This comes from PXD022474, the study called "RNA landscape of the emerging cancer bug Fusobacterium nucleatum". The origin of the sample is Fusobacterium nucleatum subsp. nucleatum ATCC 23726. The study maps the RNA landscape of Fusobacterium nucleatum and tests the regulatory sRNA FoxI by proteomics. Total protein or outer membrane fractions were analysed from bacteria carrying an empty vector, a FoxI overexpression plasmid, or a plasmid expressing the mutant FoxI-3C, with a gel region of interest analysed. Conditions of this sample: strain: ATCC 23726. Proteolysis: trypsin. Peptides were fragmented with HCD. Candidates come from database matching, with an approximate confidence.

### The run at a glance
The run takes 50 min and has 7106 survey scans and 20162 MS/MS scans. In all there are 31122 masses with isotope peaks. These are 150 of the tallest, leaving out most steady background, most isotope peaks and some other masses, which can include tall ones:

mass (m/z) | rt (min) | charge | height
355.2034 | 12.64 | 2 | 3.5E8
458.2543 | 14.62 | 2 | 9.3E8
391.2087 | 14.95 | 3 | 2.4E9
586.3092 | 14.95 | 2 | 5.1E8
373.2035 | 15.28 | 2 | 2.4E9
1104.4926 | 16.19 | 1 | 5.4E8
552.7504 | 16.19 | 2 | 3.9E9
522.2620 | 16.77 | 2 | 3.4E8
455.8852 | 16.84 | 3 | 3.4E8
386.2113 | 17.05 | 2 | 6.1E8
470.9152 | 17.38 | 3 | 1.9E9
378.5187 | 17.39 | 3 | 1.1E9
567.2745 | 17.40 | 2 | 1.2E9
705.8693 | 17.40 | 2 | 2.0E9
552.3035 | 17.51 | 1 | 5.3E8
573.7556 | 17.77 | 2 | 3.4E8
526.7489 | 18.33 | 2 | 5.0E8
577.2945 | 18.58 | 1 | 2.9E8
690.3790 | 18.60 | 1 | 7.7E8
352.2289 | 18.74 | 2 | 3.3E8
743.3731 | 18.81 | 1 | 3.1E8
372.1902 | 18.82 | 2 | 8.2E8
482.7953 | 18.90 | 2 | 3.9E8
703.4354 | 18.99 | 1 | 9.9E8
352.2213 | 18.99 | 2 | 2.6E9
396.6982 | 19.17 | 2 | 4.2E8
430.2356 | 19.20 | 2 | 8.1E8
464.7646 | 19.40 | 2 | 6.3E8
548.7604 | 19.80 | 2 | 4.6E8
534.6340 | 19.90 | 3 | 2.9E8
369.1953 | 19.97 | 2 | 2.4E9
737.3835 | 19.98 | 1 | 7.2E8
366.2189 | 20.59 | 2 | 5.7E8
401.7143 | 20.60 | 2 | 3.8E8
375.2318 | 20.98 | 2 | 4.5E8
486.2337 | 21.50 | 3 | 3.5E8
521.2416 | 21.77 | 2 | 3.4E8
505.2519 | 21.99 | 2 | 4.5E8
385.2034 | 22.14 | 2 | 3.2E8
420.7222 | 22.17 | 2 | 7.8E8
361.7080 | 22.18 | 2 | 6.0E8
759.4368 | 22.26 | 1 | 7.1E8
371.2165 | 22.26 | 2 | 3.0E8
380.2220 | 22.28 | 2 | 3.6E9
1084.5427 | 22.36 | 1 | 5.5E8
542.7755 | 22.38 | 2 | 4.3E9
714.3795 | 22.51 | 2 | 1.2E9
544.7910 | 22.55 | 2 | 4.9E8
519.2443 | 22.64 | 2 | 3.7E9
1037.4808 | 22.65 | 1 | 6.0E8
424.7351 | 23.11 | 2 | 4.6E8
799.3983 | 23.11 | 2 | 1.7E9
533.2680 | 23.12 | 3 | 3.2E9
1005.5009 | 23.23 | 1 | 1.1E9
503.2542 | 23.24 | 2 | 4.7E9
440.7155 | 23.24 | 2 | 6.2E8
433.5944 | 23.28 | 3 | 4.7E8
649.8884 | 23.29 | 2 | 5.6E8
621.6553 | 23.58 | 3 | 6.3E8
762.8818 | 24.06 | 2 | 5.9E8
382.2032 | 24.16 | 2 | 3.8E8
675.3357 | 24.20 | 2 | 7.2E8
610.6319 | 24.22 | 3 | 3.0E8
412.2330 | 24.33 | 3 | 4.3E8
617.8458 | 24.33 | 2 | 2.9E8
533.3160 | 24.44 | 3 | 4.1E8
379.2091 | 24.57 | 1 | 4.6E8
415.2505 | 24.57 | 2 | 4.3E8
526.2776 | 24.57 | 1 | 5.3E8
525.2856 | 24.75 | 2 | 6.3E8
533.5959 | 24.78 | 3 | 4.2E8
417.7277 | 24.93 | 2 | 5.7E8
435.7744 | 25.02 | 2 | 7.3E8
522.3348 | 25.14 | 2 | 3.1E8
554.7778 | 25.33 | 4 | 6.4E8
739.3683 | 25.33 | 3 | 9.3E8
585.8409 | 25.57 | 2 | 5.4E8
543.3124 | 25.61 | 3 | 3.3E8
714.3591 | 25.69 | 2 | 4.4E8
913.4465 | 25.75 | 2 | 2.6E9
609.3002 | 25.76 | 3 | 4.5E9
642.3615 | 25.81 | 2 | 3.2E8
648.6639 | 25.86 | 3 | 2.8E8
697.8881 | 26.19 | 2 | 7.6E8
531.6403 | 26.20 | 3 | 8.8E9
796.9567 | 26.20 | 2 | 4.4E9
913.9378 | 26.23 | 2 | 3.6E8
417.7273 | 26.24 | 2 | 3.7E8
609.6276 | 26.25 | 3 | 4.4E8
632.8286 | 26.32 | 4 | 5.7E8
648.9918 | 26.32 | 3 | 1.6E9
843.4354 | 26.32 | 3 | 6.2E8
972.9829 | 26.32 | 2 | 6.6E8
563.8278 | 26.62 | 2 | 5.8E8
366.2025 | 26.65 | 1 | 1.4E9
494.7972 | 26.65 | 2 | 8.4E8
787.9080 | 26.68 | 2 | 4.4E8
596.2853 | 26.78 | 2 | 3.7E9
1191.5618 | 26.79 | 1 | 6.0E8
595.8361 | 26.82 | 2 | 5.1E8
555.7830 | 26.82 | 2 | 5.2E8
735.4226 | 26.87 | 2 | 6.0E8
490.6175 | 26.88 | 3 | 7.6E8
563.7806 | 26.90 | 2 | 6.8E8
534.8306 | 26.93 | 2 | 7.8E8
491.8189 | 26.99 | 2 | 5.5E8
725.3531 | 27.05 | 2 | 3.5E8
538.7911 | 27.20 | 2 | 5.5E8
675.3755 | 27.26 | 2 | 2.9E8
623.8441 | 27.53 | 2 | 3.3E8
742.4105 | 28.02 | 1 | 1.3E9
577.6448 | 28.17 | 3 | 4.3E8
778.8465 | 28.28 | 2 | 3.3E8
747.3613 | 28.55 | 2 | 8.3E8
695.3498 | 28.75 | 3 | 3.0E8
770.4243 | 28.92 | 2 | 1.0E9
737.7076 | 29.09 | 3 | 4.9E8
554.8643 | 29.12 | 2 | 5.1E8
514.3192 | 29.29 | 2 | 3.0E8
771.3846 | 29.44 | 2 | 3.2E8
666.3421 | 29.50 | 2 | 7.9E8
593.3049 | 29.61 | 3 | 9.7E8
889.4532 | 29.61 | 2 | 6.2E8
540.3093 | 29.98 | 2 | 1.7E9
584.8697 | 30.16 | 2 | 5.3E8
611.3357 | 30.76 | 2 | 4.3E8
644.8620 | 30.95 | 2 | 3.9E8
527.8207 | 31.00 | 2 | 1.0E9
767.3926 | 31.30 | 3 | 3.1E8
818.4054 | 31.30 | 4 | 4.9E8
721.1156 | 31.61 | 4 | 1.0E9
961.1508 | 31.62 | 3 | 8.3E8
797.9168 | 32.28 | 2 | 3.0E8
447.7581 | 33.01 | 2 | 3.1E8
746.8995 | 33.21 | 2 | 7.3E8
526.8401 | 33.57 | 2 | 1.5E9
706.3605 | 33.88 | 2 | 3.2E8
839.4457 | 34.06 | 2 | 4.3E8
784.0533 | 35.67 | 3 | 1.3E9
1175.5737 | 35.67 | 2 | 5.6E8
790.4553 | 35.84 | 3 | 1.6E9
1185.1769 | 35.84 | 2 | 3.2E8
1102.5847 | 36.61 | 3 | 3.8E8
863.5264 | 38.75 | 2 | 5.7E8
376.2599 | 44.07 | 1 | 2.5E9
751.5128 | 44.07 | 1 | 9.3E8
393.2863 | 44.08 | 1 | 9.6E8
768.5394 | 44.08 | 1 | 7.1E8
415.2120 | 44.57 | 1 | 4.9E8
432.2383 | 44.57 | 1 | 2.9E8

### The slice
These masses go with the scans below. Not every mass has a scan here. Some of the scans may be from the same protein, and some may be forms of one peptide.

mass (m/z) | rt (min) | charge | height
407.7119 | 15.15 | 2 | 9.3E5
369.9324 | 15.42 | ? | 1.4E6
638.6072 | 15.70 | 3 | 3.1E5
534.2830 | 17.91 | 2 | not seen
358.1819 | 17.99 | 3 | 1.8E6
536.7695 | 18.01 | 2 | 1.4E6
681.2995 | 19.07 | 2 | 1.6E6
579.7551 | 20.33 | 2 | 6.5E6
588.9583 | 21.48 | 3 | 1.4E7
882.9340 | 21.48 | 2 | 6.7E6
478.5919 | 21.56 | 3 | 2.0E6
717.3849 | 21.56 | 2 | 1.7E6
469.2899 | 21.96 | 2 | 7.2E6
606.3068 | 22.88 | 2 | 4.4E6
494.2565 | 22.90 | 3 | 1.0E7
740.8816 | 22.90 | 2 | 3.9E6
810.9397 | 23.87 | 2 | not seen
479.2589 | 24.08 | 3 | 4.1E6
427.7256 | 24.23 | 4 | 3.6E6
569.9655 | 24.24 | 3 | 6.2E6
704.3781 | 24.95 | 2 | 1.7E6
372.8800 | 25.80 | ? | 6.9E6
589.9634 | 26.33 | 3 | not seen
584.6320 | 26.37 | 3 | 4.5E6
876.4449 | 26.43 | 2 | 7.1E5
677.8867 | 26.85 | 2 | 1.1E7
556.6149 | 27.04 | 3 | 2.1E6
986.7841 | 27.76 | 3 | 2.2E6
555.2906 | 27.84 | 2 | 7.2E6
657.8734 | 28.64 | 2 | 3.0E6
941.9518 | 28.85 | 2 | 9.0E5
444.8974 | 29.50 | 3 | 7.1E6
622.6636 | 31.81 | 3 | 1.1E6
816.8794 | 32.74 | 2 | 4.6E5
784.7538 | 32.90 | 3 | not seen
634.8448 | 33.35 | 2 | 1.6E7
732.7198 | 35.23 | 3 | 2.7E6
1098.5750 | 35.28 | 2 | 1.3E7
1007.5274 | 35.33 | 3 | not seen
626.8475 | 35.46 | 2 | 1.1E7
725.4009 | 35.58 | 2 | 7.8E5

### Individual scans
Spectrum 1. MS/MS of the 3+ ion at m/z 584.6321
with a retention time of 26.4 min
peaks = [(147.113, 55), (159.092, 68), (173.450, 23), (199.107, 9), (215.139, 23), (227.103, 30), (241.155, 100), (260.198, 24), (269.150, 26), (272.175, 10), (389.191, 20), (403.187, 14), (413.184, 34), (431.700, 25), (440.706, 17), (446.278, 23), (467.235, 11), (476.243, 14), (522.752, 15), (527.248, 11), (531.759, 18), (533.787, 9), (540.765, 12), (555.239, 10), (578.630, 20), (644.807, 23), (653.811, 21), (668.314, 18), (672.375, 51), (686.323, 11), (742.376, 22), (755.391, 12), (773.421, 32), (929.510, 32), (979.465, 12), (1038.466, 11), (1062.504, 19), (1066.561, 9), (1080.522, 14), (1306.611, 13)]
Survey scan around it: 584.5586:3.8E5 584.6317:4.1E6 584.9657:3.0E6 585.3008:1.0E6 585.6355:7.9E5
Explained peaks: y1 = 147.113, Imm-W = 159.092, int TP = 199.107, int PE = 227.103, a2 = 241.155, y2 = 260.198, b2 = 269.150, b6-H2O++ = 403.187, int PEW = 413.184, b7-H2O++ = 431.700, b7++ = 440.706, y3 = 446.278, b9-H2O++ = 531.759, y9++ = 533.787, b9++ = 540.765, int C[Carbamidomethyl]KEH = 555.239, p-H2O+++ = 578.630, b11-H2O++ = 644.807, b11++ = 653.811, b5-H2O = 668.314, y5 = 672.375, b5 = 686.323, y12++ = 742.376, y6 = 773.421, y8 = 929.510, b8 = 979.465, b9-H2O = 1062.504, y9 = 1066.561, b9 = 1080.522, b11 = 1306.611
Leading candidate: [Delta:H(2)C(2)]-ELC[Carbamidomethyl]KEHGVTPEWIK (prob. 85%)

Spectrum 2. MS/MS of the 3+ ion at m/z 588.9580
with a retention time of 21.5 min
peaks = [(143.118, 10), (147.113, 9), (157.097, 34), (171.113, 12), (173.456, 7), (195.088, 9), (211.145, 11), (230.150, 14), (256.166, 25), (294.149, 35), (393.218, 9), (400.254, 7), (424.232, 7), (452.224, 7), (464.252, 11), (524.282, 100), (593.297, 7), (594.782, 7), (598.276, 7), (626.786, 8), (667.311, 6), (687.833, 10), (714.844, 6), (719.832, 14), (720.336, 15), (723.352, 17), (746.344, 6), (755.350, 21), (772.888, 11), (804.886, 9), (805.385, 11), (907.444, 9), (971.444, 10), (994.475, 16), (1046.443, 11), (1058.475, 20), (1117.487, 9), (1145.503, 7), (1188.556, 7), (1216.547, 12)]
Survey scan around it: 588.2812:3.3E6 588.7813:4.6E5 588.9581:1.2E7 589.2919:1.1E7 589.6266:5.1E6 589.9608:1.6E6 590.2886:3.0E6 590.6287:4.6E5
Explained peaks: int VA-CO = 143.118, y1 = 147.113, b2 = 157.097, int VA = 171.113, int GH = 195.088, y2-CH4SO = 230.150, b3 = 256.166, y2 = 294.149, y3 = 393.218, y4-CH4SO = 400.254, y4 = 464.252, y5 = 593.297, y12-CH4SO++ = 594.782, y11++ = 598.276, y12++ = 626.786, y13-H2O++ = 667.311, y14-CH4SO++ = 687.833, y14++ = 719.832, y14++ isotope = 720.336, y15-CH4SO++ = 723.352, y15-H2O++ = 746.344, y15++ = 755.350, y16-CH4SO++ = 772.888, y16++ = 804.886, y16++ isotope = 805.385, y9 = 971.444, y10 = 1058.475, y12-CH4SO = 1188.556
Leading candidate: GVVASVGHSGASYEAVM[Oxidation]K (prob. 99%)

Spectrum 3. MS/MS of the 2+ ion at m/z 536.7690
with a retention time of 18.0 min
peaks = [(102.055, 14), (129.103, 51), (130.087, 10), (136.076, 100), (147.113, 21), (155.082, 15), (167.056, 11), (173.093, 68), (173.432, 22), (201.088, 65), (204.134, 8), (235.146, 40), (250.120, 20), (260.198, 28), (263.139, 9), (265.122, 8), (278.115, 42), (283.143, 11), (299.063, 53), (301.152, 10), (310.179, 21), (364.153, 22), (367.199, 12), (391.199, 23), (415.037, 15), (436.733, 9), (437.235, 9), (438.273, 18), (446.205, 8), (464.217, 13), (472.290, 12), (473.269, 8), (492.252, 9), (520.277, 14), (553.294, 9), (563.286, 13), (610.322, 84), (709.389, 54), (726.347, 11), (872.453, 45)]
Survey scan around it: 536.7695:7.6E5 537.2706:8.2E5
Explained peaks: Imm-E = 102.055, y1-H2O = 129.103, y1-NH3 = 130.087, Imm-Y = 136.076, y1 = 147.113, a2 = 173.093, b2 = 201.088, int YV-CO = 235.146, int YV = 263.139, int GDK = 301.152, y2 = 310.179, b3 = 364.153, y7++ = 436.733, y7++ isotope = 437.235, y3 = 438.273, int GDKY = 464.217, y8-H2O++ = 492.252, y4 = 553.294, y5 = 610.322, y6 = 709.389, y7 = 872.453
Leading candidate: AEYVGDKYK (prob. 99%)

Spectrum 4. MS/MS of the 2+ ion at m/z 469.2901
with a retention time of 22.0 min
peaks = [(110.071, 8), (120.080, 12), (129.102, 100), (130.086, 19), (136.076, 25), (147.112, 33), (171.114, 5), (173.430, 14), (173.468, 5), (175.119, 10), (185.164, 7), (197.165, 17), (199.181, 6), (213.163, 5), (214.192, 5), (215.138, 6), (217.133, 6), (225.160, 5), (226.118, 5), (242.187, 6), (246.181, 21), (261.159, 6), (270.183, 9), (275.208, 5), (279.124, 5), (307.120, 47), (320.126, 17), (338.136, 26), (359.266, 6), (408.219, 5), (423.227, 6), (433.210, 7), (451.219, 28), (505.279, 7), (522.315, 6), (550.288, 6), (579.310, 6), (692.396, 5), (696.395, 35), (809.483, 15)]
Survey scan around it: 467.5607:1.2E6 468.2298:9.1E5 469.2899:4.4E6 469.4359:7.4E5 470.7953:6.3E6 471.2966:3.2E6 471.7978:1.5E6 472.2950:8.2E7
Explained peaks: y1-H2O = 129.102, y1-NH3 = 130.086, Imm-Y = 136.076, y1 = 147.112, a2 = 214.192, b2-NH3 = 225.160, b2 = 242.187, y2 = 246.181, int SSY-H2O = 320.126, int SSY = 338.136, y3 = 359.266, int ISSY = 451.219, b5 = 579.310, b6 = 692.396, y6 = 696.395, y7 = 809.483
Leading candidate: KISSYLVK (prob. 99%)

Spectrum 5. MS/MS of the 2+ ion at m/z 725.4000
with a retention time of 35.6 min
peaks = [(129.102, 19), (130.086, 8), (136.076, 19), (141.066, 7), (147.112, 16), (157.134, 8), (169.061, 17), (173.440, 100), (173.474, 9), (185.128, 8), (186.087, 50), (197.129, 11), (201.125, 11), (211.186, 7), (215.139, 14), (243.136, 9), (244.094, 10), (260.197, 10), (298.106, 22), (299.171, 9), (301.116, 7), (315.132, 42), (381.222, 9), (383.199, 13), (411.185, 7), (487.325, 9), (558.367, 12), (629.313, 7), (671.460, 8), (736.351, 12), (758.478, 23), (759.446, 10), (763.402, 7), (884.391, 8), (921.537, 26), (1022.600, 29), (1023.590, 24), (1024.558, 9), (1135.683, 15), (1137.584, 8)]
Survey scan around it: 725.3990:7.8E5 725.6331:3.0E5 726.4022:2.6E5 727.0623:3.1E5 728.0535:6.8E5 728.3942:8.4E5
Explained peaks: y1-H2O = 129.102, y1-NH3 = 130.086, Imm-Y = 136.076, y1 = 147.112, int LA-CO = 157.134, b2-NH3 = 169.061, int LA = 185.128, b2 = 186.087, int LT-H2O = 197.129, int SL = 201.125, int LT = 215.139, int EL = 243.136, int NE = 244.094, y2 = 260.197, b3-NH3 = 298.106, int LAN = 299.171, b3 = 315.132, b4-NH3 = 411.185, y4 = 487.325, y5 = 558.367, y7 = 758.478, y8 = 921.537, y9 = 1022.600, y10 = 1135.683
Leading candidate: ANELTYSLANILK (prob. 99%)

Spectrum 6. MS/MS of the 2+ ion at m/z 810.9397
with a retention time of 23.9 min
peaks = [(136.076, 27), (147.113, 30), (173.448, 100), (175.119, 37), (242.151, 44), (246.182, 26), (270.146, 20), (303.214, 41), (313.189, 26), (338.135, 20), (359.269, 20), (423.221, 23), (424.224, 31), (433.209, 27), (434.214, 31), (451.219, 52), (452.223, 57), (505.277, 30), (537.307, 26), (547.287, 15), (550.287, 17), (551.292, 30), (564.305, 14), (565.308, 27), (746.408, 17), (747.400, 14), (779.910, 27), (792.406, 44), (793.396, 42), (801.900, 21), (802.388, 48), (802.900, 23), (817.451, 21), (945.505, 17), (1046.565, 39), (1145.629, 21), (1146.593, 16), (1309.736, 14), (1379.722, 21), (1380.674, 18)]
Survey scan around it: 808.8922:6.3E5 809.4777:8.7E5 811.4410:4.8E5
Explained peaks: Imm-Y = 136.076, y1 = 175.119, b2 = 242.151, y2 = 303.214, b3 = 313.189, y10-H2O++ = 564.305, y6 = 746.408, y7 = 817.451, y8 = 945.505, y9 = 1046.565, y10 = 1145.629, y12 = 1379.722
Leading candidate: LQAYVTQAINTDKR (prob. 99%)

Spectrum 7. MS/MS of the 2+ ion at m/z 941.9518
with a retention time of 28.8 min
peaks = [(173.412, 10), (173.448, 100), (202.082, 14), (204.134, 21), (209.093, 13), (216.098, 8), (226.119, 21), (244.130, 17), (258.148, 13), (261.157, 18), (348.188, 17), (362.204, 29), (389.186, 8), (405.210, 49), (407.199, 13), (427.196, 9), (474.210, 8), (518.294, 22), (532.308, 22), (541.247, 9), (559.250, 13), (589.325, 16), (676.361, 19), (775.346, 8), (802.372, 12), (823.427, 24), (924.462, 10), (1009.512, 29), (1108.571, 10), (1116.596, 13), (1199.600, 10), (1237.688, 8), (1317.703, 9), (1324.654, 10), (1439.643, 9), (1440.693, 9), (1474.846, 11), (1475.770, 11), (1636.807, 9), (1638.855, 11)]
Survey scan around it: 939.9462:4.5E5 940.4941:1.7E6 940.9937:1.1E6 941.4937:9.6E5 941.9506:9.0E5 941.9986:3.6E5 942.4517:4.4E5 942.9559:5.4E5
Explained peaks: b2 = 202.082, y2 = 204.134, y3-NH3 = 244.130, y3 = 261.157, y4 = 348.188, y5 = 405.210, b4-NH3 = 427.196, y6 = 518.294, b5 = 559.250, y7 = 589.325, y8 = 676.361, y9 = 823.427, y10 = 1009.512, y11 = 1108.571, y13 = 1324.654
Leading candidate: NSNKDSEVWFSAIGSGGK (prob. 99%)

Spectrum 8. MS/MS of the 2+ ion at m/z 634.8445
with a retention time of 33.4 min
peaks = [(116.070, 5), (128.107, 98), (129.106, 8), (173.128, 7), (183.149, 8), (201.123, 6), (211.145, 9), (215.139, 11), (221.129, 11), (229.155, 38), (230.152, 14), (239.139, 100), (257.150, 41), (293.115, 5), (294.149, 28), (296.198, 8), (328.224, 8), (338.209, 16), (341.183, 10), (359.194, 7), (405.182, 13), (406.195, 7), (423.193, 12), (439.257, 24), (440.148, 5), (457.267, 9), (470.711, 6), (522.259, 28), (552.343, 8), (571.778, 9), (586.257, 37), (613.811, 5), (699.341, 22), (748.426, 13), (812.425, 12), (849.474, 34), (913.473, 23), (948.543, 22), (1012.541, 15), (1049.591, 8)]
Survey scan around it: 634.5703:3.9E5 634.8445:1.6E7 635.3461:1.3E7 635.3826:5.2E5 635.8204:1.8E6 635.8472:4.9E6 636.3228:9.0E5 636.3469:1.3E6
Explained peaks: a1 = 128.107, int TV-CO = 173.128, int TV = 201.123, int TL = 215.139, a2 = 229.155, y2-CH4SO = 230.152, b2-H2O = 239.139, b2 = 257.150, int YE = 293.115, y2 = 294.149, a3 = 328.224, b3-H2O = 338.209, y3-CH4SO = 359.194, y3-H2O = 405.182, y3 = 423.193, b4-H2O = 439.257, int YEM[Oxidation] = 440.148, b4 = 457.267, y4-CH4SO = 522.259, b5-H2O = 552.343, y4 = 586.257, y5 = 699.341, y6-CH4SO = 748.426, y6 = 812.425, y7-CH4SO = 849.474, y7 = 913.473, y8-CH4SO = 948.543, y8 = 1012.541, y9-CH4SO = 1049.591
Leading candidate: [Acetyl]-ITVTLIYEM[Oxidation]K (prob. 85%)

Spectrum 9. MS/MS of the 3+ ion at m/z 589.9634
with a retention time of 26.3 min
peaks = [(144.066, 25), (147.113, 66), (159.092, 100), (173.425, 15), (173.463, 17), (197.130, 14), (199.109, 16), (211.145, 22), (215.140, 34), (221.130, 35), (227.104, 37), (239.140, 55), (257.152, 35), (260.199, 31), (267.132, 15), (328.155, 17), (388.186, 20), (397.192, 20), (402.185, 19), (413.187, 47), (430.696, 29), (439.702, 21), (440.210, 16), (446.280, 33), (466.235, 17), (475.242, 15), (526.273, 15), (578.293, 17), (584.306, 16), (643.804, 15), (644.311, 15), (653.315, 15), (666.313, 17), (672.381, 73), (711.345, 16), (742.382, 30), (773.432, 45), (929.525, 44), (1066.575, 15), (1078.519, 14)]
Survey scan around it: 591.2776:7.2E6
Compared with scan 1, this peptide measures about 15.99 Da heavier. Shared peaks include that scan's y1, y2, y3, y5, y6, y8, y9 and y12++.
Explained peaks: a1 = 144.066, y1 = 147.113, Imm-W = 159.092, int TP = 199.109, int PE = 227.104, a2 = 257.152, y2 = 260.199, b2-H2O = 267.132, int TPE = 328.155, int PEW = 413.187, b7-H2O++ = 439.702, y3 = 446.280, int PEWI = 526.273, p-NH3+++ = 584.306, y5 = 672.381, y12++ = 742.382, y6 = 773.432, y8 = 929.525, y9 = 1066.575, b9-H2O = 1078.519
Leading candidate: [Acetyl]-ELC[Carbamidomethyl]KEHGVTPEWIK (prob. 65%)

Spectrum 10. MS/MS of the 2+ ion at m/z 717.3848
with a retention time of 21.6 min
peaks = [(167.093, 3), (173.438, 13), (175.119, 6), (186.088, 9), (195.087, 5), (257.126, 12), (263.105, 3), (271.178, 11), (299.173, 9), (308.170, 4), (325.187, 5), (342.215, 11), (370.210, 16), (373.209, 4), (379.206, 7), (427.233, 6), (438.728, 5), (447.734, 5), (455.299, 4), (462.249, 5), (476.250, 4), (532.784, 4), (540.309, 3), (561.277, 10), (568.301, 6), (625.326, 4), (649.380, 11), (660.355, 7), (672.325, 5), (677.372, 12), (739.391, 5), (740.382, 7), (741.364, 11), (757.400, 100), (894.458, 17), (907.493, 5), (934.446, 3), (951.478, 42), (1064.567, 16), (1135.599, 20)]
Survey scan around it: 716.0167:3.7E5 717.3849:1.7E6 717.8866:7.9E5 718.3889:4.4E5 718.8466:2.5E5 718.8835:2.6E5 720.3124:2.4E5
Explained peaks: int GH-CO = 167.093, y1 = 175.119, b3 = 186.088, int GH = 195.087, a4 = 271.178, b4 = 299.173, int LGH = 308.170, int PVGA = 325.187, a5 = 342.215, b5 = 370.210, y8++ = 379.206, y9-H2O++ = 438.728, y9++ = 447.734, y10++ = 476.250, y11++ = 532.784, b7 = 540.309, y6 = 561.277, y12++ = 568.301, a8 = 649.380, y7 = 660.355, b8 = 677.372, y8-H2O = 739.391, y8-NH3 = 740.382, y8 = 757.400, y9 = 894.458, y10-NH3 = 934.446, y10 = 951.478, y11 = 1064.567, y12 = 1135.599
Leading candidate: GGAIALGHPVGASGNR (prob. 99%)

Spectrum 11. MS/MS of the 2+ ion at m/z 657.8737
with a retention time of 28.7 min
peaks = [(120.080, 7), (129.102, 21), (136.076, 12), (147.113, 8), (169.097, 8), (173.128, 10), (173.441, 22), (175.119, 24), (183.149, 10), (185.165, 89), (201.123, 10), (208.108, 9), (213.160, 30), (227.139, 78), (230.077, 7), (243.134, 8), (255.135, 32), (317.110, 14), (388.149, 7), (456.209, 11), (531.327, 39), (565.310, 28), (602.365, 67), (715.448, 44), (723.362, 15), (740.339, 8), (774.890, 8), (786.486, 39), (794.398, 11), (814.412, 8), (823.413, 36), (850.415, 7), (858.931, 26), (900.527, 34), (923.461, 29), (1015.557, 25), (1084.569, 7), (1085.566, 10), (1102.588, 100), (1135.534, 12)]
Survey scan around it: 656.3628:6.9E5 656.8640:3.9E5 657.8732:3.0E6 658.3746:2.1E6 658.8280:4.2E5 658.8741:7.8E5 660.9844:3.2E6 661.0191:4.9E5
Explained peaks: y1 = 175.119, a2 = 185.165, b2 = 213.160, int N[Deamidated]N = 230.077, int SN[Deamidated]N = 317.110, int SN[Deamidated]NA = 388.149, y5 = 531.327, y6 = 602.365, y7 = 715.448, y8 = 786.486, y9 = 900.527, y10 = 1015.557, y11-H2O = 1084.569, y11-NH3 = 1085.566, y11 = 1102.588
Leading candidate: LVSN[Deamidated]NALAGSVLR (prob. 98%)

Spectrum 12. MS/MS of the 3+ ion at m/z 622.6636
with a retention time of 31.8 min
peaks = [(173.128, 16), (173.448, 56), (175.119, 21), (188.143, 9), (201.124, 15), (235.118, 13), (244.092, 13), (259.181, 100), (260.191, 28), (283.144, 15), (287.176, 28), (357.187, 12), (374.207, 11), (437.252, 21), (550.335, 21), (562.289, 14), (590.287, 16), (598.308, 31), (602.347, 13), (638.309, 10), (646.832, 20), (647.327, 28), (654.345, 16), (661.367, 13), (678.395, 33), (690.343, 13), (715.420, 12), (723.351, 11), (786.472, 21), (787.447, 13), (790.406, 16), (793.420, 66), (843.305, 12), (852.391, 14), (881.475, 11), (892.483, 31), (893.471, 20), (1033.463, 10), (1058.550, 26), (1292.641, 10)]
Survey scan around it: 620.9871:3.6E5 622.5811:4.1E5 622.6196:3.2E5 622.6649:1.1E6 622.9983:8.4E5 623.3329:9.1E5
Explained peaks: a2 = 259.181, b2 = 287.176, b3 = 374.207, b10++ = 590.287, y10++ = 598.308, b11-H2O++ = 638.309, y11++ = 646.832, b11++ = 647.327, y12++ = 690.343, y14++ = 790.406, y9 = 1058.550, y11 = 1292.641
Leading candidate: [Delta:H(2)C(2)]-LFSISPHNQENLEAIK (prob. 80%)

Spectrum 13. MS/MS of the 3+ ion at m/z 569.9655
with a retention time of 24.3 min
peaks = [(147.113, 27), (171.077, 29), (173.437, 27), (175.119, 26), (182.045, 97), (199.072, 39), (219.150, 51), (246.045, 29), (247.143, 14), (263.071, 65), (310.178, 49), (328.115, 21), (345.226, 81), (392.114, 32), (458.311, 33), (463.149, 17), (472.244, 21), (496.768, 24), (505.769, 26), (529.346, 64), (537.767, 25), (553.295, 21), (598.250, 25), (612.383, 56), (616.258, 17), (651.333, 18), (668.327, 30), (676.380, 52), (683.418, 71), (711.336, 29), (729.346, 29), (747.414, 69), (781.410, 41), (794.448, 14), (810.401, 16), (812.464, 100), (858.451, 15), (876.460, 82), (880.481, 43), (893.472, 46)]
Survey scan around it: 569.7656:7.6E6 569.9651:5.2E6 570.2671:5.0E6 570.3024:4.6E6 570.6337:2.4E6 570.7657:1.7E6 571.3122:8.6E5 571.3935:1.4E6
Explained peaks: y1 = 147.113, y2 = 310.178, int LDKD = 472.244, y4 = 553.295, b6-H2O = 598.250, b6 = 616.258, y5 = 668.327, b7-H2O = 711.336, b7 = 729.346, y6 = 781.410, b8-H2O = 810.401, y7 = 880.481
Leading candidate: EGKDADLVVLDKDYK (prob. 99%)

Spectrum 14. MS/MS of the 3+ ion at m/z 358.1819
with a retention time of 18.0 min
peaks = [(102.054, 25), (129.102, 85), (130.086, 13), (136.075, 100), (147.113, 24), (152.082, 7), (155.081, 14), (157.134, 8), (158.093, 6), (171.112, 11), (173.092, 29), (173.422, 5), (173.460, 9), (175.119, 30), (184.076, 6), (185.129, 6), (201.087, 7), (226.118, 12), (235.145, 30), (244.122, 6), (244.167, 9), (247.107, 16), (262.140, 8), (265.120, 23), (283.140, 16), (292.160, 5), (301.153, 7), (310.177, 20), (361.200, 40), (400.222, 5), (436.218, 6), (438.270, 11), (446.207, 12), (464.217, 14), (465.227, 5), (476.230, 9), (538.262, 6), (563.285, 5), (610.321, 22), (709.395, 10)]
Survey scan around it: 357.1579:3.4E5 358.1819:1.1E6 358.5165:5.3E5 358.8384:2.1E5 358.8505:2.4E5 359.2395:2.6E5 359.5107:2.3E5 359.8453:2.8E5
Same neutral mass as scan 3, in a different charge state and at about the same time. Recurring here: that scan's b2, y1, y2, y3, y5 and y6.
Explained peaks: Imm-E = 102.054, y1-H2O = 129.102, y1-NH3 = 130.086, Imm-Y = 136.075, y1 = 147.113, a2 = 173.092, b2 = 201.087, int GDK = 301.153, y2 = 310.177, int VGDK = 400.222, y3 = 438.270, int GDKY = 464.217, y5 = 610.321, y6 = 709.395
Leading candidate: AEYVGDKYK (prob. 99%)

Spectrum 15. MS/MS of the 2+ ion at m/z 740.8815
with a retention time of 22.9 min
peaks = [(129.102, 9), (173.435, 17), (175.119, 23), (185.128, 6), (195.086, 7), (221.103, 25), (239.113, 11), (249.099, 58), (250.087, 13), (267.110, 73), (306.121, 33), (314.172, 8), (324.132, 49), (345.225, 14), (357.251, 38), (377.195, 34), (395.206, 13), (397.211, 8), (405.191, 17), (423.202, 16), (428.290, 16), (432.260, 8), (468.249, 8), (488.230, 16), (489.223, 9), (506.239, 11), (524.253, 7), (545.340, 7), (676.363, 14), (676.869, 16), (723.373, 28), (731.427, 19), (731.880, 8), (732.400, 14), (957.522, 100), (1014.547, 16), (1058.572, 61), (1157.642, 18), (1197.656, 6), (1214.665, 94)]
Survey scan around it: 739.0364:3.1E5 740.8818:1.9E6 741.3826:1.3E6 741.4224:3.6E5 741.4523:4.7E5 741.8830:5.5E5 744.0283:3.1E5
Explained peaks: y1 = 175.119, a2 = 239.113, b2-H2O = 249.099, b2 = 267.110, b3-H2O = 306.121, b3 = 324.132, a4 = 395.206, b4-H2O = 405.191, b4 = 423.202, y3 = 432.260, b5-H2O = 506.239, b5 = 524.253, y4 = 545.340, y11++ = 676.363, y11++ isotope = 676.869, y5 = 731.427, p-H2O++ = 731.880, y7 = 957.522, y8 = 1058.572, y9 = 1157.642, y10 = 1214.665
Leading candidate: EHGVTPEWIKER (prob. 99%)

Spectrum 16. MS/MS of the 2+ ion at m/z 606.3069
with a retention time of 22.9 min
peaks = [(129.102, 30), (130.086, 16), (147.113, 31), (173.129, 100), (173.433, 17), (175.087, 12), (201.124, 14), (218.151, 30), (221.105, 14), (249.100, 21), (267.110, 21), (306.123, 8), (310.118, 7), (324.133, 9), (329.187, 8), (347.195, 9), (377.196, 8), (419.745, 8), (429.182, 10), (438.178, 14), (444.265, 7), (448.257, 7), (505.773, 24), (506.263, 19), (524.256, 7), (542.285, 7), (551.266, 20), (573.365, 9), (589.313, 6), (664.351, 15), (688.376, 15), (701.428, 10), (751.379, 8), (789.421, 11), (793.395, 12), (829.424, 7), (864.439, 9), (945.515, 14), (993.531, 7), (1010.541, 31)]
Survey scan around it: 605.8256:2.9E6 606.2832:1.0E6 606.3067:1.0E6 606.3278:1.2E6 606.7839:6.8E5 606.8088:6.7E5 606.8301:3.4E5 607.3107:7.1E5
Relative to scan 15, the neutral mass is about 269.15 Da lighter. Shared peaks include scan 15's b2, b3 and b5. Shifted by that mass: that scan's y7 to 688.376 (y5 here), y8 to 789.421 (y6 here), y10 to 945.515 (y8 here).
Explained peaks: y1-H2O = 129.102, y1-NH3 = 130.086, y1 = 147.113, b2-H2O = 249.100, b2 = 267.110, b3-H2O = 306.123, b3 = 324.133, int PEW[Oxidation] = 429.182, y3-H2O = 444.265, b5 = 524.256, y5 = 688.376, y6 = 789.421, y8 = 945.515
Leading candidate: EHGVTPEW[Oxidation]IK (prob. 65%); else EHGVTP[Oxidation]EWIK (prob. 5%)
Localization is not certain.

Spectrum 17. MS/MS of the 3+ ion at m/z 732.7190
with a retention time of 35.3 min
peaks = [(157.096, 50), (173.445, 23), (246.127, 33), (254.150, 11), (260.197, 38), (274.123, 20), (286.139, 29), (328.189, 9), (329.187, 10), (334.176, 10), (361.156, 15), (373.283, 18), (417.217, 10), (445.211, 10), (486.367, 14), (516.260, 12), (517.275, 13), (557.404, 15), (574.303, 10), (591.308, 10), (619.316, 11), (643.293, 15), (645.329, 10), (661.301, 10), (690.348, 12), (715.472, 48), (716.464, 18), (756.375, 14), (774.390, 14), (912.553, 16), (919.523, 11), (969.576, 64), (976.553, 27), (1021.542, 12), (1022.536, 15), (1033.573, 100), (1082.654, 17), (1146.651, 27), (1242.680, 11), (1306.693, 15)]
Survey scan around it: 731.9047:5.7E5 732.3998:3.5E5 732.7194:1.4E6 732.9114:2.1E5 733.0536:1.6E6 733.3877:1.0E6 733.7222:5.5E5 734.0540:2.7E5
Explained peaks: b2 = 157.096, int LC[Carbamidomethyl]-CO = 246.127, y2 = 260.197, int LC[Carbamidomethyl] = 274.123, b3 = 286.139, int YGL = 334.176, int SLC[Carbamidomethyl] = 361.156, y3 = 373.283, y4 = 486.367, y5 = 557.404, b6 = 619.316, y13-NH3++ = 645.329, b7 = 690.348, y7 = 715.472, y10-CH4SO = 912.553, y9 = 919.523, y11-CH4SO = 969.576, y10 = 976.553, y11 = 1033.573, y12-CH4SO = 1082.654, y12 = 1146.651, y13 = 1306.693
Leading candidate: GVEYGLASLC[Carbamidomethyl]IGGGM[Oxidation]GTALILK (prob. 99%)

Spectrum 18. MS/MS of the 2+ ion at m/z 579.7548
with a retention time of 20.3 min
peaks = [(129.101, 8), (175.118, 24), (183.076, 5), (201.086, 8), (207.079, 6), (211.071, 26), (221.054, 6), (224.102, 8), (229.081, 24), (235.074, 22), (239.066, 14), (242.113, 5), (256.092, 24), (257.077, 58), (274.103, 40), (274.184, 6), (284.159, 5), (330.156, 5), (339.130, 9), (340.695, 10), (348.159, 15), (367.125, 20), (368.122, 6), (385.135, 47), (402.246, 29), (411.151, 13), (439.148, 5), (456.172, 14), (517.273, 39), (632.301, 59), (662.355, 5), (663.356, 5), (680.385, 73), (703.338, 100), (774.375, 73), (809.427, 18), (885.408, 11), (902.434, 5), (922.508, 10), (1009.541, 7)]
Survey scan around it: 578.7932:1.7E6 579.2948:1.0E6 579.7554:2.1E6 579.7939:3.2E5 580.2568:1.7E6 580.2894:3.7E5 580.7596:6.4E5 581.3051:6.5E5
Explained peaks: -
Leading candidate: none found
A peptide near this m/z would explain some peaks: M[Oxidation]SLEPSHLAR, 2+, precursor 578.79. Ions: y1 = 175.118, b2 = 235.074, b3 = 348.159, y6 = 680.385, y7 = 809.427, y8 = 922.508, y9 = 1009.541

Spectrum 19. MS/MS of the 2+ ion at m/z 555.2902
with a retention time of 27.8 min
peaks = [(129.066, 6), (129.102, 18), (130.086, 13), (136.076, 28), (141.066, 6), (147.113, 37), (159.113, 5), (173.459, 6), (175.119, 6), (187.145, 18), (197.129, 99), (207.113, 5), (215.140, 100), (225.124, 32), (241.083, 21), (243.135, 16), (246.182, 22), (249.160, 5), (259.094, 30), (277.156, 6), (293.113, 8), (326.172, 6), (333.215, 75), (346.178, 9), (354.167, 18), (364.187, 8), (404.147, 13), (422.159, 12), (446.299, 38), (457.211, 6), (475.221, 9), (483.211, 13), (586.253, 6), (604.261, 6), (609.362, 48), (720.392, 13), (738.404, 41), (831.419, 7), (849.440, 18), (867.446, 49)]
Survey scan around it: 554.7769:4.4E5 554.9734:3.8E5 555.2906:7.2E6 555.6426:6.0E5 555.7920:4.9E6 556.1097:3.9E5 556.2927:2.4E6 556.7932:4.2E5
Explained peaks: y1-H2O = 129.102, y1-NH3 = 130.086, Imm-Y = 136.076, y1 = 147.113, a2 = 215.140, b2-H2O = 225.124, int EE-H2O = 241.083, b2 = 243.135, y2 = 246.182, int YL-CO = 249.160, int EE = 259.094, int YL = 277.156, int EY = 293.113, y3 = 333.215, int YLS-H2O = 346.178, b3-H2O = 354.167, int YLS = 364.187, int EEY-H2O = 404.147, int EEY = 422.159, y4 = 446.299, b4-H2O = 483.211, y5 = 609.362, y6-H2O = 720.392, y6 = 738.404, y7-H2O = 849.440, y7 = 867.446
Leading candidate: ELEEYLSVK (prob. 85%); else EIEEYLSVK (prob. 15%)
These differ only by I and L, which have the same mass.

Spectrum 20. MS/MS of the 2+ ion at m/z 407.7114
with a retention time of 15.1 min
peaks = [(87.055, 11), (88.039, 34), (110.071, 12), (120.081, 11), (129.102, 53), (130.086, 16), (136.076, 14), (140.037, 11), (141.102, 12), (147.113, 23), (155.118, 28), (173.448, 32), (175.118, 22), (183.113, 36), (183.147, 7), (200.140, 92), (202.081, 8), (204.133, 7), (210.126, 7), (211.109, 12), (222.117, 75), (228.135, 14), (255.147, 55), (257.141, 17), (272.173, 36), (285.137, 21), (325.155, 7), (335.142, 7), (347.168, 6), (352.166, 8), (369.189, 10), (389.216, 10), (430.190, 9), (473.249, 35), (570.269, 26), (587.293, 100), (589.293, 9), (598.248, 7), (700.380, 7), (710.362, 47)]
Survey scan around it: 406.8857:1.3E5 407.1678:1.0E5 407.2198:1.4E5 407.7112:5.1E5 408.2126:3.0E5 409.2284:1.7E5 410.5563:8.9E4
Explained peaks: a1 = 87.055, y1 = 175.118, a2 = 200.140, int NS = 202.081, b2-H2O = 210.126, b2-NH3 = 211.109, b2 = 228.135, y2-NH3 = 255.147, y2 = 272.173, b3-NH3 = 325.155, y3-NH3 = 369.189, y4 = 473.249, y5-NH3 = 570.269, y5 = 587.293, y6 = 700.380
Leading candidate: NLNSNPR (prob. 99%)

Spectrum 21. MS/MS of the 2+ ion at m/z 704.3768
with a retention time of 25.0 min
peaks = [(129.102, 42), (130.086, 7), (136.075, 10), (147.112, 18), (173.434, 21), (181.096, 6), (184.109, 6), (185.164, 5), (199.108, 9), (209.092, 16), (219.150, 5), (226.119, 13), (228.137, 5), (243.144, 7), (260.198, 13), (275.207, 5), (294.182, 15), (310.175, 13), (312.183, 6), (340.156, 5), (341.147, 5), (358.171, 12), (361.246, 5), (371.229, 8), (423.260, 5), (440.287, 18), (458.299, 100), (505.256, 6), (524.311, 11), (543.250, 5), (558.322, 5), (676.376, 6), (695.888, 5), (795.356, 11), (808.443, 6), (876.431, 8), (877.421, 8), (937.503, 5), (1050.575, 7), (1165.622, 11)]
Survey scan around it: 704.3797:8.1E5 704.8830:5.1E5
Explained peaks: y1-H2O = 129.102, y1-NH3 = 130.086, Imm-Y = 136.075, y1 = 147.112, b2-NH3 = 226.119, b2 = 243.144, y2 = 310.175, b3-H2O = 340.156, b3-NH3 = 341.147, b3 = 358.171, y3 = 423.260, y4 = 524.311, y7 = 808.443, y8 = 937.503, y9 = 1050.575, y10 = 1165.622
Leading candidate: NKDLENAVTLYK (prob. 99%)

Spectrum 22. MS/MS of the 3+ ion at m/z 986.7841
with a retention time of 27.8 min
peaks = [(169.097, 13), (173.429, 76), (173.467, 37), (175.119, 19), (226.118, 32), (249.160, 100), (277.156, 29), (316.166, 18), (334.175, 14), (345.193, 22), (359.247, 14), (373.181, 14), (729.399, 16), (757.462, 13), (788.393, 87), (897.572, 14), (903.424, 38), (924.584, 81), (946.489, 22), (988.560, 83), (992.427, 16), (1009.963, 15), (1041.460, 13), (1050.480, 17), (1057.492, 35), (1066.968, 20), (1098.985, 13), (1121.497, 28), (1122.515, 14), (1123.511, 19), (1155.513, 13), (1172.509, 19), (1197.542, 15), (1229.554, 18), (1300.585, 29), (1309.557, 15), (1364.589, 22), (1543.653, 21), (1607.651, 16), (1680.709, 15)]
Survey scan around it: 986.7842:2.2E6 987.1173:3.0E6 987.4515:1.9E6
Explained peaks: y1 = 175.119, int GPA = 226.118, a2 = 249.160, b2 = 277.156, b3-H2O = 316.166, b3 = 334.175, y3 = 359.247, y7 = 788.393, y8 = 903.424, y20++ = 1041.460, y9 = 1050.480, y10-CH4SO = 1057.492, y21-CH4SO++ = 1066.968, y21++ = 1098.985, y10 = 1121.497, y22-CH4SO++ = 1123.511, y22++ = 1155.513, b25++ = 1300.585, y13 = 1364.589, y16 = 1607.651
Leading candidate: YLGPAFIDVHTHGADGADAM[Oxidation]DGNEEALR (prob. 90%)

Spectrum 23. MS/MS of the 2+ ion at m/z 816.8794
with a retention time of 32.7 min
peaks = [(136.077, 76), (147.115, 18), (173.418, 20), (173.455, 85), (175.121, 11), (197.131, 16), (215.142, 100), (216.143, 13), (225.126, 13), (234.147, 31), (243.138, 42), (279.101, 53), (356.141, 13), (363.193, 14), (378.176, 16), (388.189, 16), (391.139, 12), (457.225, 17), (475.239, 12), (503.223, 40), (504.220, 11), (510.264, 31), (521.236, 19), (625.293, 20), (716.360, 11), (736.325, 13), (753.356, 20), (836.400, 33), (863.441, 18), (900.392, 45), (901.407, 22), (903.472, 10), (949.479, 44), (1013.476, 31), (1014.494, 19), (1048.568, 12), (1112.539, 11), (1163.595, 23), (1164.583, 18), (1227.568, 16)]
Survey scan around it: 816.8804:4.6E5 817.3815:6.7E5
Explained peaks: Imm-Y = 136.077, y1 = 147.115, a2 = 215.142, a2 isotope = 216.143, b2-H2O = 225.126, y2 = 234.147, b2 = 243.138, int YD = 279.101, y3 = 363.193, b3-H2O = 388.189, b4-H2O = 503.223, int IM[Oxidation]QD = 504.220, y4 = 510.264, b4 = 521.236, y5 = 625.293, y6-NH3 = 736.325, y6 = 753.356, y7 = 900.392, y8-CH4SO = 949.479, y8 = 1013.476, y9 = 1112.539, y10 = 1227.568
Leading candidate: ELYDVIM[Oxidation]QDFESK (prob. 99%)

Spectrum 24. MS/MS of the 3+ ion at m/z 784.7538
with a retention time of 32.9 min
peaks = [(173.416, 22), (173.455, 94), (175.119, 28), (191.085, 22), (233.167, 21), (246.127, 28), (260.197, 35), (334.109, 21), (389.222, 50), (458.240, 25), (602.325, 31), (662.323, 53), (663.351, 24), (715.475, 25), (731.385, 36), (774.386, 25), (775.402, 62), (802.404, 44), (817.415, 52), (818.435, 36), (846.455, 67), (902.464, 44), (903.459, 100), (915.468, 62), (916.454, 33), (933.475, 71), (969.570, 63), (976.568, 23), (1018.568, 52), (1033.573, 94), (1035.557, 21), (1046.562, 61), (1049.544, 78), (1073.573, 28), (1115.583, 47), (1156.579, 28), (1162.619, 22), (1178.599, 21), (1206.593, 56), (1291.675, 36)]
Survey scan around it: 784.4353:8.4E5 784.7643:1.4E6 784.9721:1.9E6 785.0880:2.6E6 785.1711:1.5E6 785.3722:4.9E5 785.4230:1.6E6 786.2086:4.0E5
Against scan 17, this peptide measures about 156.10 Da heavier. Recurring here: that scan's y2, y7, y10 and y11. Shifted by that mass: that scan's b6 to 775.402 (b7 here), b7 to 846.455 (b8 here).
Explained peaks: y2 = 260.197, b9-H2O++ = 458.240, b6 = 662.323, y7 = 715.475, b7 = 775.402, b8 = 846.455, b9-H2O = 915.468, b9-NH3 = 916.454, b9 = 933.475, y11-CH4SO = 969.570, y10 = 976.568, a10 = 1018.568, y11 = 1033.573, b10 = 1046.562, a11 = 1178.599, b11 = 1206.593
Leading candidate: RGVEYGLASLC[Carbamidomethyl]IGGGM[Oxidation]GTALILK (prob. 90%)

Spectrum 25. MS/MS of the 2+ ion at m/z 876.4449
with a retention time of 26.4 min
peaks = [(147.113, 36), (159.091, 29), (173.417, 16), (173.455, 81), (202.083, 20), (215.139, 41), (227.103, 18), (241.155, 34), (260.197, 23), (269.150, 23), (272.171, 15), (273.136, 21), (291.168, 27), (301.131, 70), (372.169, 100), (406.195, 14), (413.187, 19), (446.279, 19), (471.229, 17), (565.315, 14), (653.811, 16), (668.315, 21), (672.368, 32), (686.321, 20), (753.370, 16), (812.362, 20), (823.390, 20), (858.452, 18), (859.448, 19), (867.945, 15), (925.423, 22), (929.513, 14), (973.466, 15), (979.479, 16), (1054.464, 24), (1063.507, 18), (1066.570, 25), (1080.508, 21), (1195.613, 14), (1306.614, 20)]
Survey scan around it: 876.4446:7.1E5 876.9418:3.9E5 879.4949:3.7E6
The same neutral mass as scan 1, at another charge and at about the same time. Shared peaks include that scan's b11, b11++, y1, y2, y3, y5, y8 and y9.
Explained peaks: y1 = 147.113, Imm-W = 159.091, int PE = 227.103, a2 = 241.155, y2 = 260.197, b2 = 269.150, y3 = 446.279, b11++ = 653.811, b5-H2O = 668.315, y5 = 672.368, b5 = 686.321, y8 = 929.513, b8 = 979.479, y9 = 1066.570, b9 = 1080.508, y10 = 1195.613, b11 = 1306.614
Leading candidate: [Delta:H(2)C(2)]-ELC[Carbamidomethyl]KEHGVTPEWIK (prob. 90%)

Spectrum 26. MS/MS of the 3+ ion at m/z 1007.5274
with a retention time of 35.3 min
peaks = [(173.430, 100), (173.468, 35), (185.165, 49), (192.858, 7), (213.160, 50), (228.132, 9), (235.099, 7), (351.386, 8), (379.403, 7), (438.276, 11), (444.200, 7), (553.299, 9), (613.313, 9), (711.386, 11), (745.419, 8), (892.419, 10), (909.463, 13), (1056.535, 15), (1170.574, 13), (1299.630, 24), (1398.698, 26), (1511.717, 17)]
Explained peaks: -
Leading candidate: no peptide assigned

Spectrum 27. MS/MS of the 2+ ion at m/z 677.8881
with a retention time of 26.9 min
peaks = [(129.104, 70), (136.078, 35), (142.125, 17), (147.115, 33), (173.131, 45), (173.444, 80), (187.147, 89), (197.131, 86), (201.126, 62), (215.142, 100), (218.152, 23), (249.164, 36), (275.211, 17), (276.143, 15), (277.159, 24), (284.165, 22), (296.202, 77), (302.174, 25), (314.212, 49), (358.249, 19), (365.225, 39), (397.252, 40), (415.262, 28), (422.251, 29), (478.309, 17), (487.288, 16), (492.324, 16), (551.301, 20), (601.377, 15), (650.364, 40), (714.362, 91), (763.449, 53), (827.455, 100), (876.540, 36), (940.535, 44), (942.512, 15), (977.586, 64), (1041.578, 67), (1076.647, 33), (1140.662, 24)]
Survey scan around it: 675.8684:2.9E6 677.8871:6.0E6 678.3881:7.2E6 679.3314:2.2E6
Explained peaks: y1-H2O = 129.104, Imm-Y = 136.078, y1 = 147.115, int TV-CO = 173.131, a2 = 187.147, b2-H2O = 197.131, int TV = 201.126, b2 = 215.142, int IY-CO = 249.164, y2 = 275.211, int M[Oxidation]K = 276.143, int IY = 277.159, int TVT-H2O = 284.165, b3-H2O = 296.202, int TVT = 302.174, b3 = 314.212, y3-CH4SO = 358.249, b4-H2O = 397.252, b4 = 415.262, y3 = 422.251, y4 = 551.301, y5-CH4SO = 650.364, y5 = 714.362, y6-CH4SO = 763.449, y6 = 827.455, y7 = 940.535, y8-CH4SO = 977.586, y8 = 1041.578, y9-CH4SO = 1076.647, y9 = 1140.662
Leading candidate: ITVTLIYEM[Oxidation]KK (prob. 99%)

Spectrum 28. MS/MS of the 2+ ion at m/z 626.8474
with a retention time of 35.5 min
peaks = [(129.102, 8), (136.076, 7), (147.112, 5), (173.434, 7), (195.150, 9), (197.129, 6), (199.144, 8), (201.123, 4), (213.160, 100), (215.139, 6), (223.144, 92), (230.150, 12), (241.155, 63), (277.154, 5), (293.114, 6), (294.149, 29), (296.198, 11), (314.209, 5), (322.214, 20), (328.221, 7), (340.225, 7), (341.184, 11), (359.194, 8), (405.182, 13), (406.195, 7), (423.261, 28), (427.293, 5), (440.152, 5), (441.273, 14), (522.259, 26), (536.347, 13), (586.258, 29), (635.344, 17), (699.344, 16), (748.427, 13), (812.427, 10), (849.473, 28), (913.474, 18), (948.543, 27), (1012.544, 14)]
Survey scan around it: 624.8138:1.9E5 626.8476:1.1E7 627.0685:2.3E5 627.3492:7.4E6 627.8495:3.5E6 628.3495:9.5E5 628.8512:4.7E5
Against scan 8, this peptide measures about 15.99 Da lighter. Recurring here: scan 8's y2, y4, y5, y6, y7 and y8. Shifted by that mass: scan 8's b2 to 241.155, b4 to 441.273.
Explained peaks: y1-H2O = 129.102, Imm-Y = 136.076, y1 = 147.112, int TL-H2O = 197.129, int TV = 201.123, a2 = 213.160, int TL = 215.139, b2-H2O = 223.144, y2-CH4SO = 230.150, b2 = 241.155, int IY = 277.154, int YE = 293.114, y2 = 294.149, int VTL-H2O = 296.198, int VTL = 314.209, b3-H2O = 322.214, b3 = 340.225, y3-CH4SO = 359.194, y3-H2O = 405.182, b4-H2O = 423.261, int VTLI = 427.293, int YEM[Oxidation] = 440.152, b4 = 441.273, y4-CH4SO = 522.259, b5-H2O = 536.347, y4 = 586.258, y5-CH4SO = 635.344, y5 = 699.344, y6-CH4SO = 748.427, y6 = 812.427, y7-CH4SO = 849.473, y7 = 913.474, y8-CH4SO = 948.543, y8 = 1012.544
Leading candidate: [Delta:H(2)C(2)]-ITVTLIYEM[Oxidation]K (prob. 90%)

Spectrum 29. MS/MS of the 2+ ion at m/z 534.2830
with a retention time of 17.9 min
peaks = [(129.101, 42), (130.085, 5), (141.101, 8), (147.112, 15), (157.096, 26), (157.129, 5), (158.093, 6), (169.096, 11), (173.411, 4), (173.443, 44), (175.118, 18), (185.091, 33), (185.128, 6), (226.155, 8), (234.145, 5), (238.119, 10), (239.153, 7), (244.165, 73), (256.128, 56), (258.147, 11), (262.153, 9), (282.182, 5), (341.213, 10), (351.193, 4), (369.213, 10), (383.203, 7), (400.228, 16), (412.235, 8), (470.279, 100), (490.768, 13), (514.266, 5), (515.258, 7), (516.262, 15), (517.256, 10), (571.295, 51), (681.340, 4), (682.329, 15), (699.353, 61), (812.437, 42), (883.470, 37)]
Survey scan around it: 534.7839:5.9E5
Explained peaks: int PA-CO = 141.101, a2 = 157.096, y1-NH3 = 158.093, int PA = 169.096, y1 = 175.118, b2 = 185.091, int AL = 185.128, b3-H2O = 238.119, b3 = 256.128, int PAL = 282.182, b4 = 369.213, y3-NH3 = 383.203, y3 = 400.228, y9++ = 490.768, y4 = 514.266, y5 = 571.295, y6-NH3 = 682.329, y6 = 699.353, y7 = 812.437, y8 = 883.470
Leading candidate: SPALQGNPQR (prob. 99%)

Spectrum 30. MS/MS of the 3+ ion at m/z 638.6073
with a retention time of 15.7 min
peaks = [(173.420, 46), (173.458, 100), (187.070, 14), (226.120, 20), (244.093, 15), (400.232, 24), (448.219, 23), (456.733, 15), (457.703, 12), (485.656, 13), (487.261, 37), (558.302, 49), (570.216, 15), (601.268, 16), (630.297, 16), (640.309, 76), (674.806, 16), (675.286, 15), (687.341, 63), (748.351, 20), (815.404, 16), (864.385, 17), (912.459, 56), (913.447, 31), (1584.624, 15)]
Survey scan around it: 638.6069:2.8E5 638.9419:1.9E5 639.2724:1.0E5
Explained peaks: b2 = 187.070, int PQ = 226.120, b3 = 244.093, y3 = 400.232, y8-NH3++ = 448.219, y8++ = 456.733, y4 = 487.261, y5 = 558.302, y12-NH3++ = 674.806, y6 = 687.341, y7 = 815.404, y16++ = 864.385, y8 = 912.459
Leading candidate: AN[Deamidated]GSAM[Oxidation]SHNDPQEASPQR (prob. 90%)

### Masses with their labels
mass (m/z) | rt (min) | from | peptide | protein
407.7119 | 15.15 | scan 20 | NLNSNPR | Lipoprotein (D5RD81)
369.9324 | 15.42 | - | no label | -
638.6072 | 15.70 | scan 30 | AN[Deamidated]GSAM[Oxidation]SHNDPQEASPQR | Succinylglutamate desuccinylase/aspartoacylase family protein (D5REH8)
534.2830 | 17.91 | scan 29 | SPALQGNPQR | rpsL
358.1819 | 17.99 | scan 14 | AEYVGDKYK | Serine protease (Q8R6D6)
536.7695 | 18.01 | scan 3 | AEYVGDKYK | Serine protease (Q8R6D6)
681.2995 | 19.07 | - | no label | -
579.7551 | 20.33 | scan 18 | no label | -
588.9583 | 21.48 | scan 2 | GVVASVGHSGASYEAVM[Oxidation]K | nagA
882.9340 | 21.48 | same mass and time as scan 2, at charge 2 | GVVASVGHSGASYEAVM[Oxidation]K | nagA
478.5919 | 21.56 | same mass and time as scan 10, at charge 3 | GGAIALGHPVGASGNR | atoB
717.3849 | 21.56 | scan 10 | GGAIALGHPVGASGNR | atoB
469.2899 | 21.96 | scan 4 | KISSYLVK | nagA
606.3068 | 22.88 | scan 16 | EHGVTPEW[Oxidation]IK (uncertain) | atoB, if the peptide is right
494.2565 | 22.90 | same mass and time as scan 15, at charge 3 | EHGVTPEWIKER | atoB
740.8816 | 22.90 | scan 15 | EHGVTPEWIKER | atoB
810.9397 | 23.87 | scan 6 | LQAYVTQAINTDKR | Serine protease (Q8R6D6)
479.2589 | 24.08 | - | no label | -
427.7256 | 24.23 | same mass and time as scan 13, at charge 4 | EGKDADLVVLDKDYK | nagA
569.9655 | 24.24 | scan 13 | EGKDADLVVLDKDYK | nagA
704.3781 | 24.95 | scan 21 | NKDLENAVTLYK | Lipoprotein (D5RD81)
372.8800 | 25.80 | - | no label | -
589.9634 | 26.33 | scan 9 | [Acetyl]-ELC[Carbamidomethyl]KEHGVTPEWIK (uncertain) | atoB, if the peptide is right
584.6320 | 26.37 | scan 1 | [Delta:H(2)C(2)]-ELC[Carbamidomethyl]KEHGVTPEWIK | atoB
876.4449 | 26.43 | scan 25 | [Delta:H(2)C(2)]-ELC[Carbamidomethyl]KEHGVTPEWIK | atoB
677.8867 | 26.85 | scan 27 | ITVTLIYEM[Oxidation]KK | atoB
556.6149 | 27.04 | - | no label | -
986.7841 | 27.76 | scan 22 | YLGPAFIDVHTHGADGADAM[Oxidation]DGNEEALR | nagA
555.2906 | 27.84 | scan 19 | ELEEYLSVK | nagA
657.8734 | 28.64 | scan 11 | LVSN[Deamidated]NALAGSVLR | nagA
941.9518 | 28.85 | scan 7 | NSNKDSEVWFSAIGSGGK | Serine protease (Q8R6D6)
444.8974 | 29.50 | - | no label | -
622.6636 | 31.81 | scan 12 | [Delta:H(2)C(2)]-LFSISPHNQENLEAIK (uncertain) | nagA, if the peptide is right
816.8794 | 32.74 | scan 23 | ELYDVIM[Oxidation]QDFESK | Lipoprotein (D5RD81)
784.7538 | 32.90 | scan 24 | RGVEYGLASLC[Carbamidomethyl]IGGGM[Oxidation]GTALILK | atoB
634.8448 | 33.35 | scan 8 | [Acetyl]-ITVTLIYEM[Oxidation]K | atoB
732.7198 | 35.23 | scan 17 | GVEYGLASLC[Carbamidomethyl]IGGGM[Oxidation]GTALILK | atoB
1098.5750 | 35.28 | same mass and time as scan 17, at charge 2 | GVEYGLASLC[Carbamidomethyl]IGGGM[Oxidation]GTALILK | atoB
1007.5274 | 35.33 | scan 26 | no label | -
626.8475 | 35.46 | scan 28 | [Delta:H(2)C(2)]-ITVTLIYEM[Oxidation]K | atoB
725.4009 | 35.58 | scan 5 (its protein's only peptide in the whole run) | ANELTYSLANILK | CbiG (D5R9Z4) (rests on one peptide)

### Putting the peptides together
- Scans 1, 8, 10, 15, 17, 24, 25, 27 and 28: 7 peptides of Acetyl-CoA C-acetyltransferase (atoB, D5RE94). These scans cover residues 330-345 and 350-399 of its 402 residues. Scans 9 and 16 may belong here too.
- Scans 2, 4, 11, 13, 19 and 22: 6 peptides of N-acetylglucosamine-6-phosphate deacetylase (nagA, D5RCG4). These scans cover residues 54-89, 157-165, 192-209, 306-318 and 357-371 of its 386 residues. Scan 12 may belong here too.
- Scans 3, 6, 7 and 14: 3 peptides of Serine protease (FN1950, Q8R6D6). These scans cover residues 659-676 and 839-861 of its 930 residues.
- Scans 20, 21 and 23: 3 peptides of Lipoprotein (HMPREF0397_1166, D5RD81). These scans cover residues 169-193 and 344-350 of its 417 residues.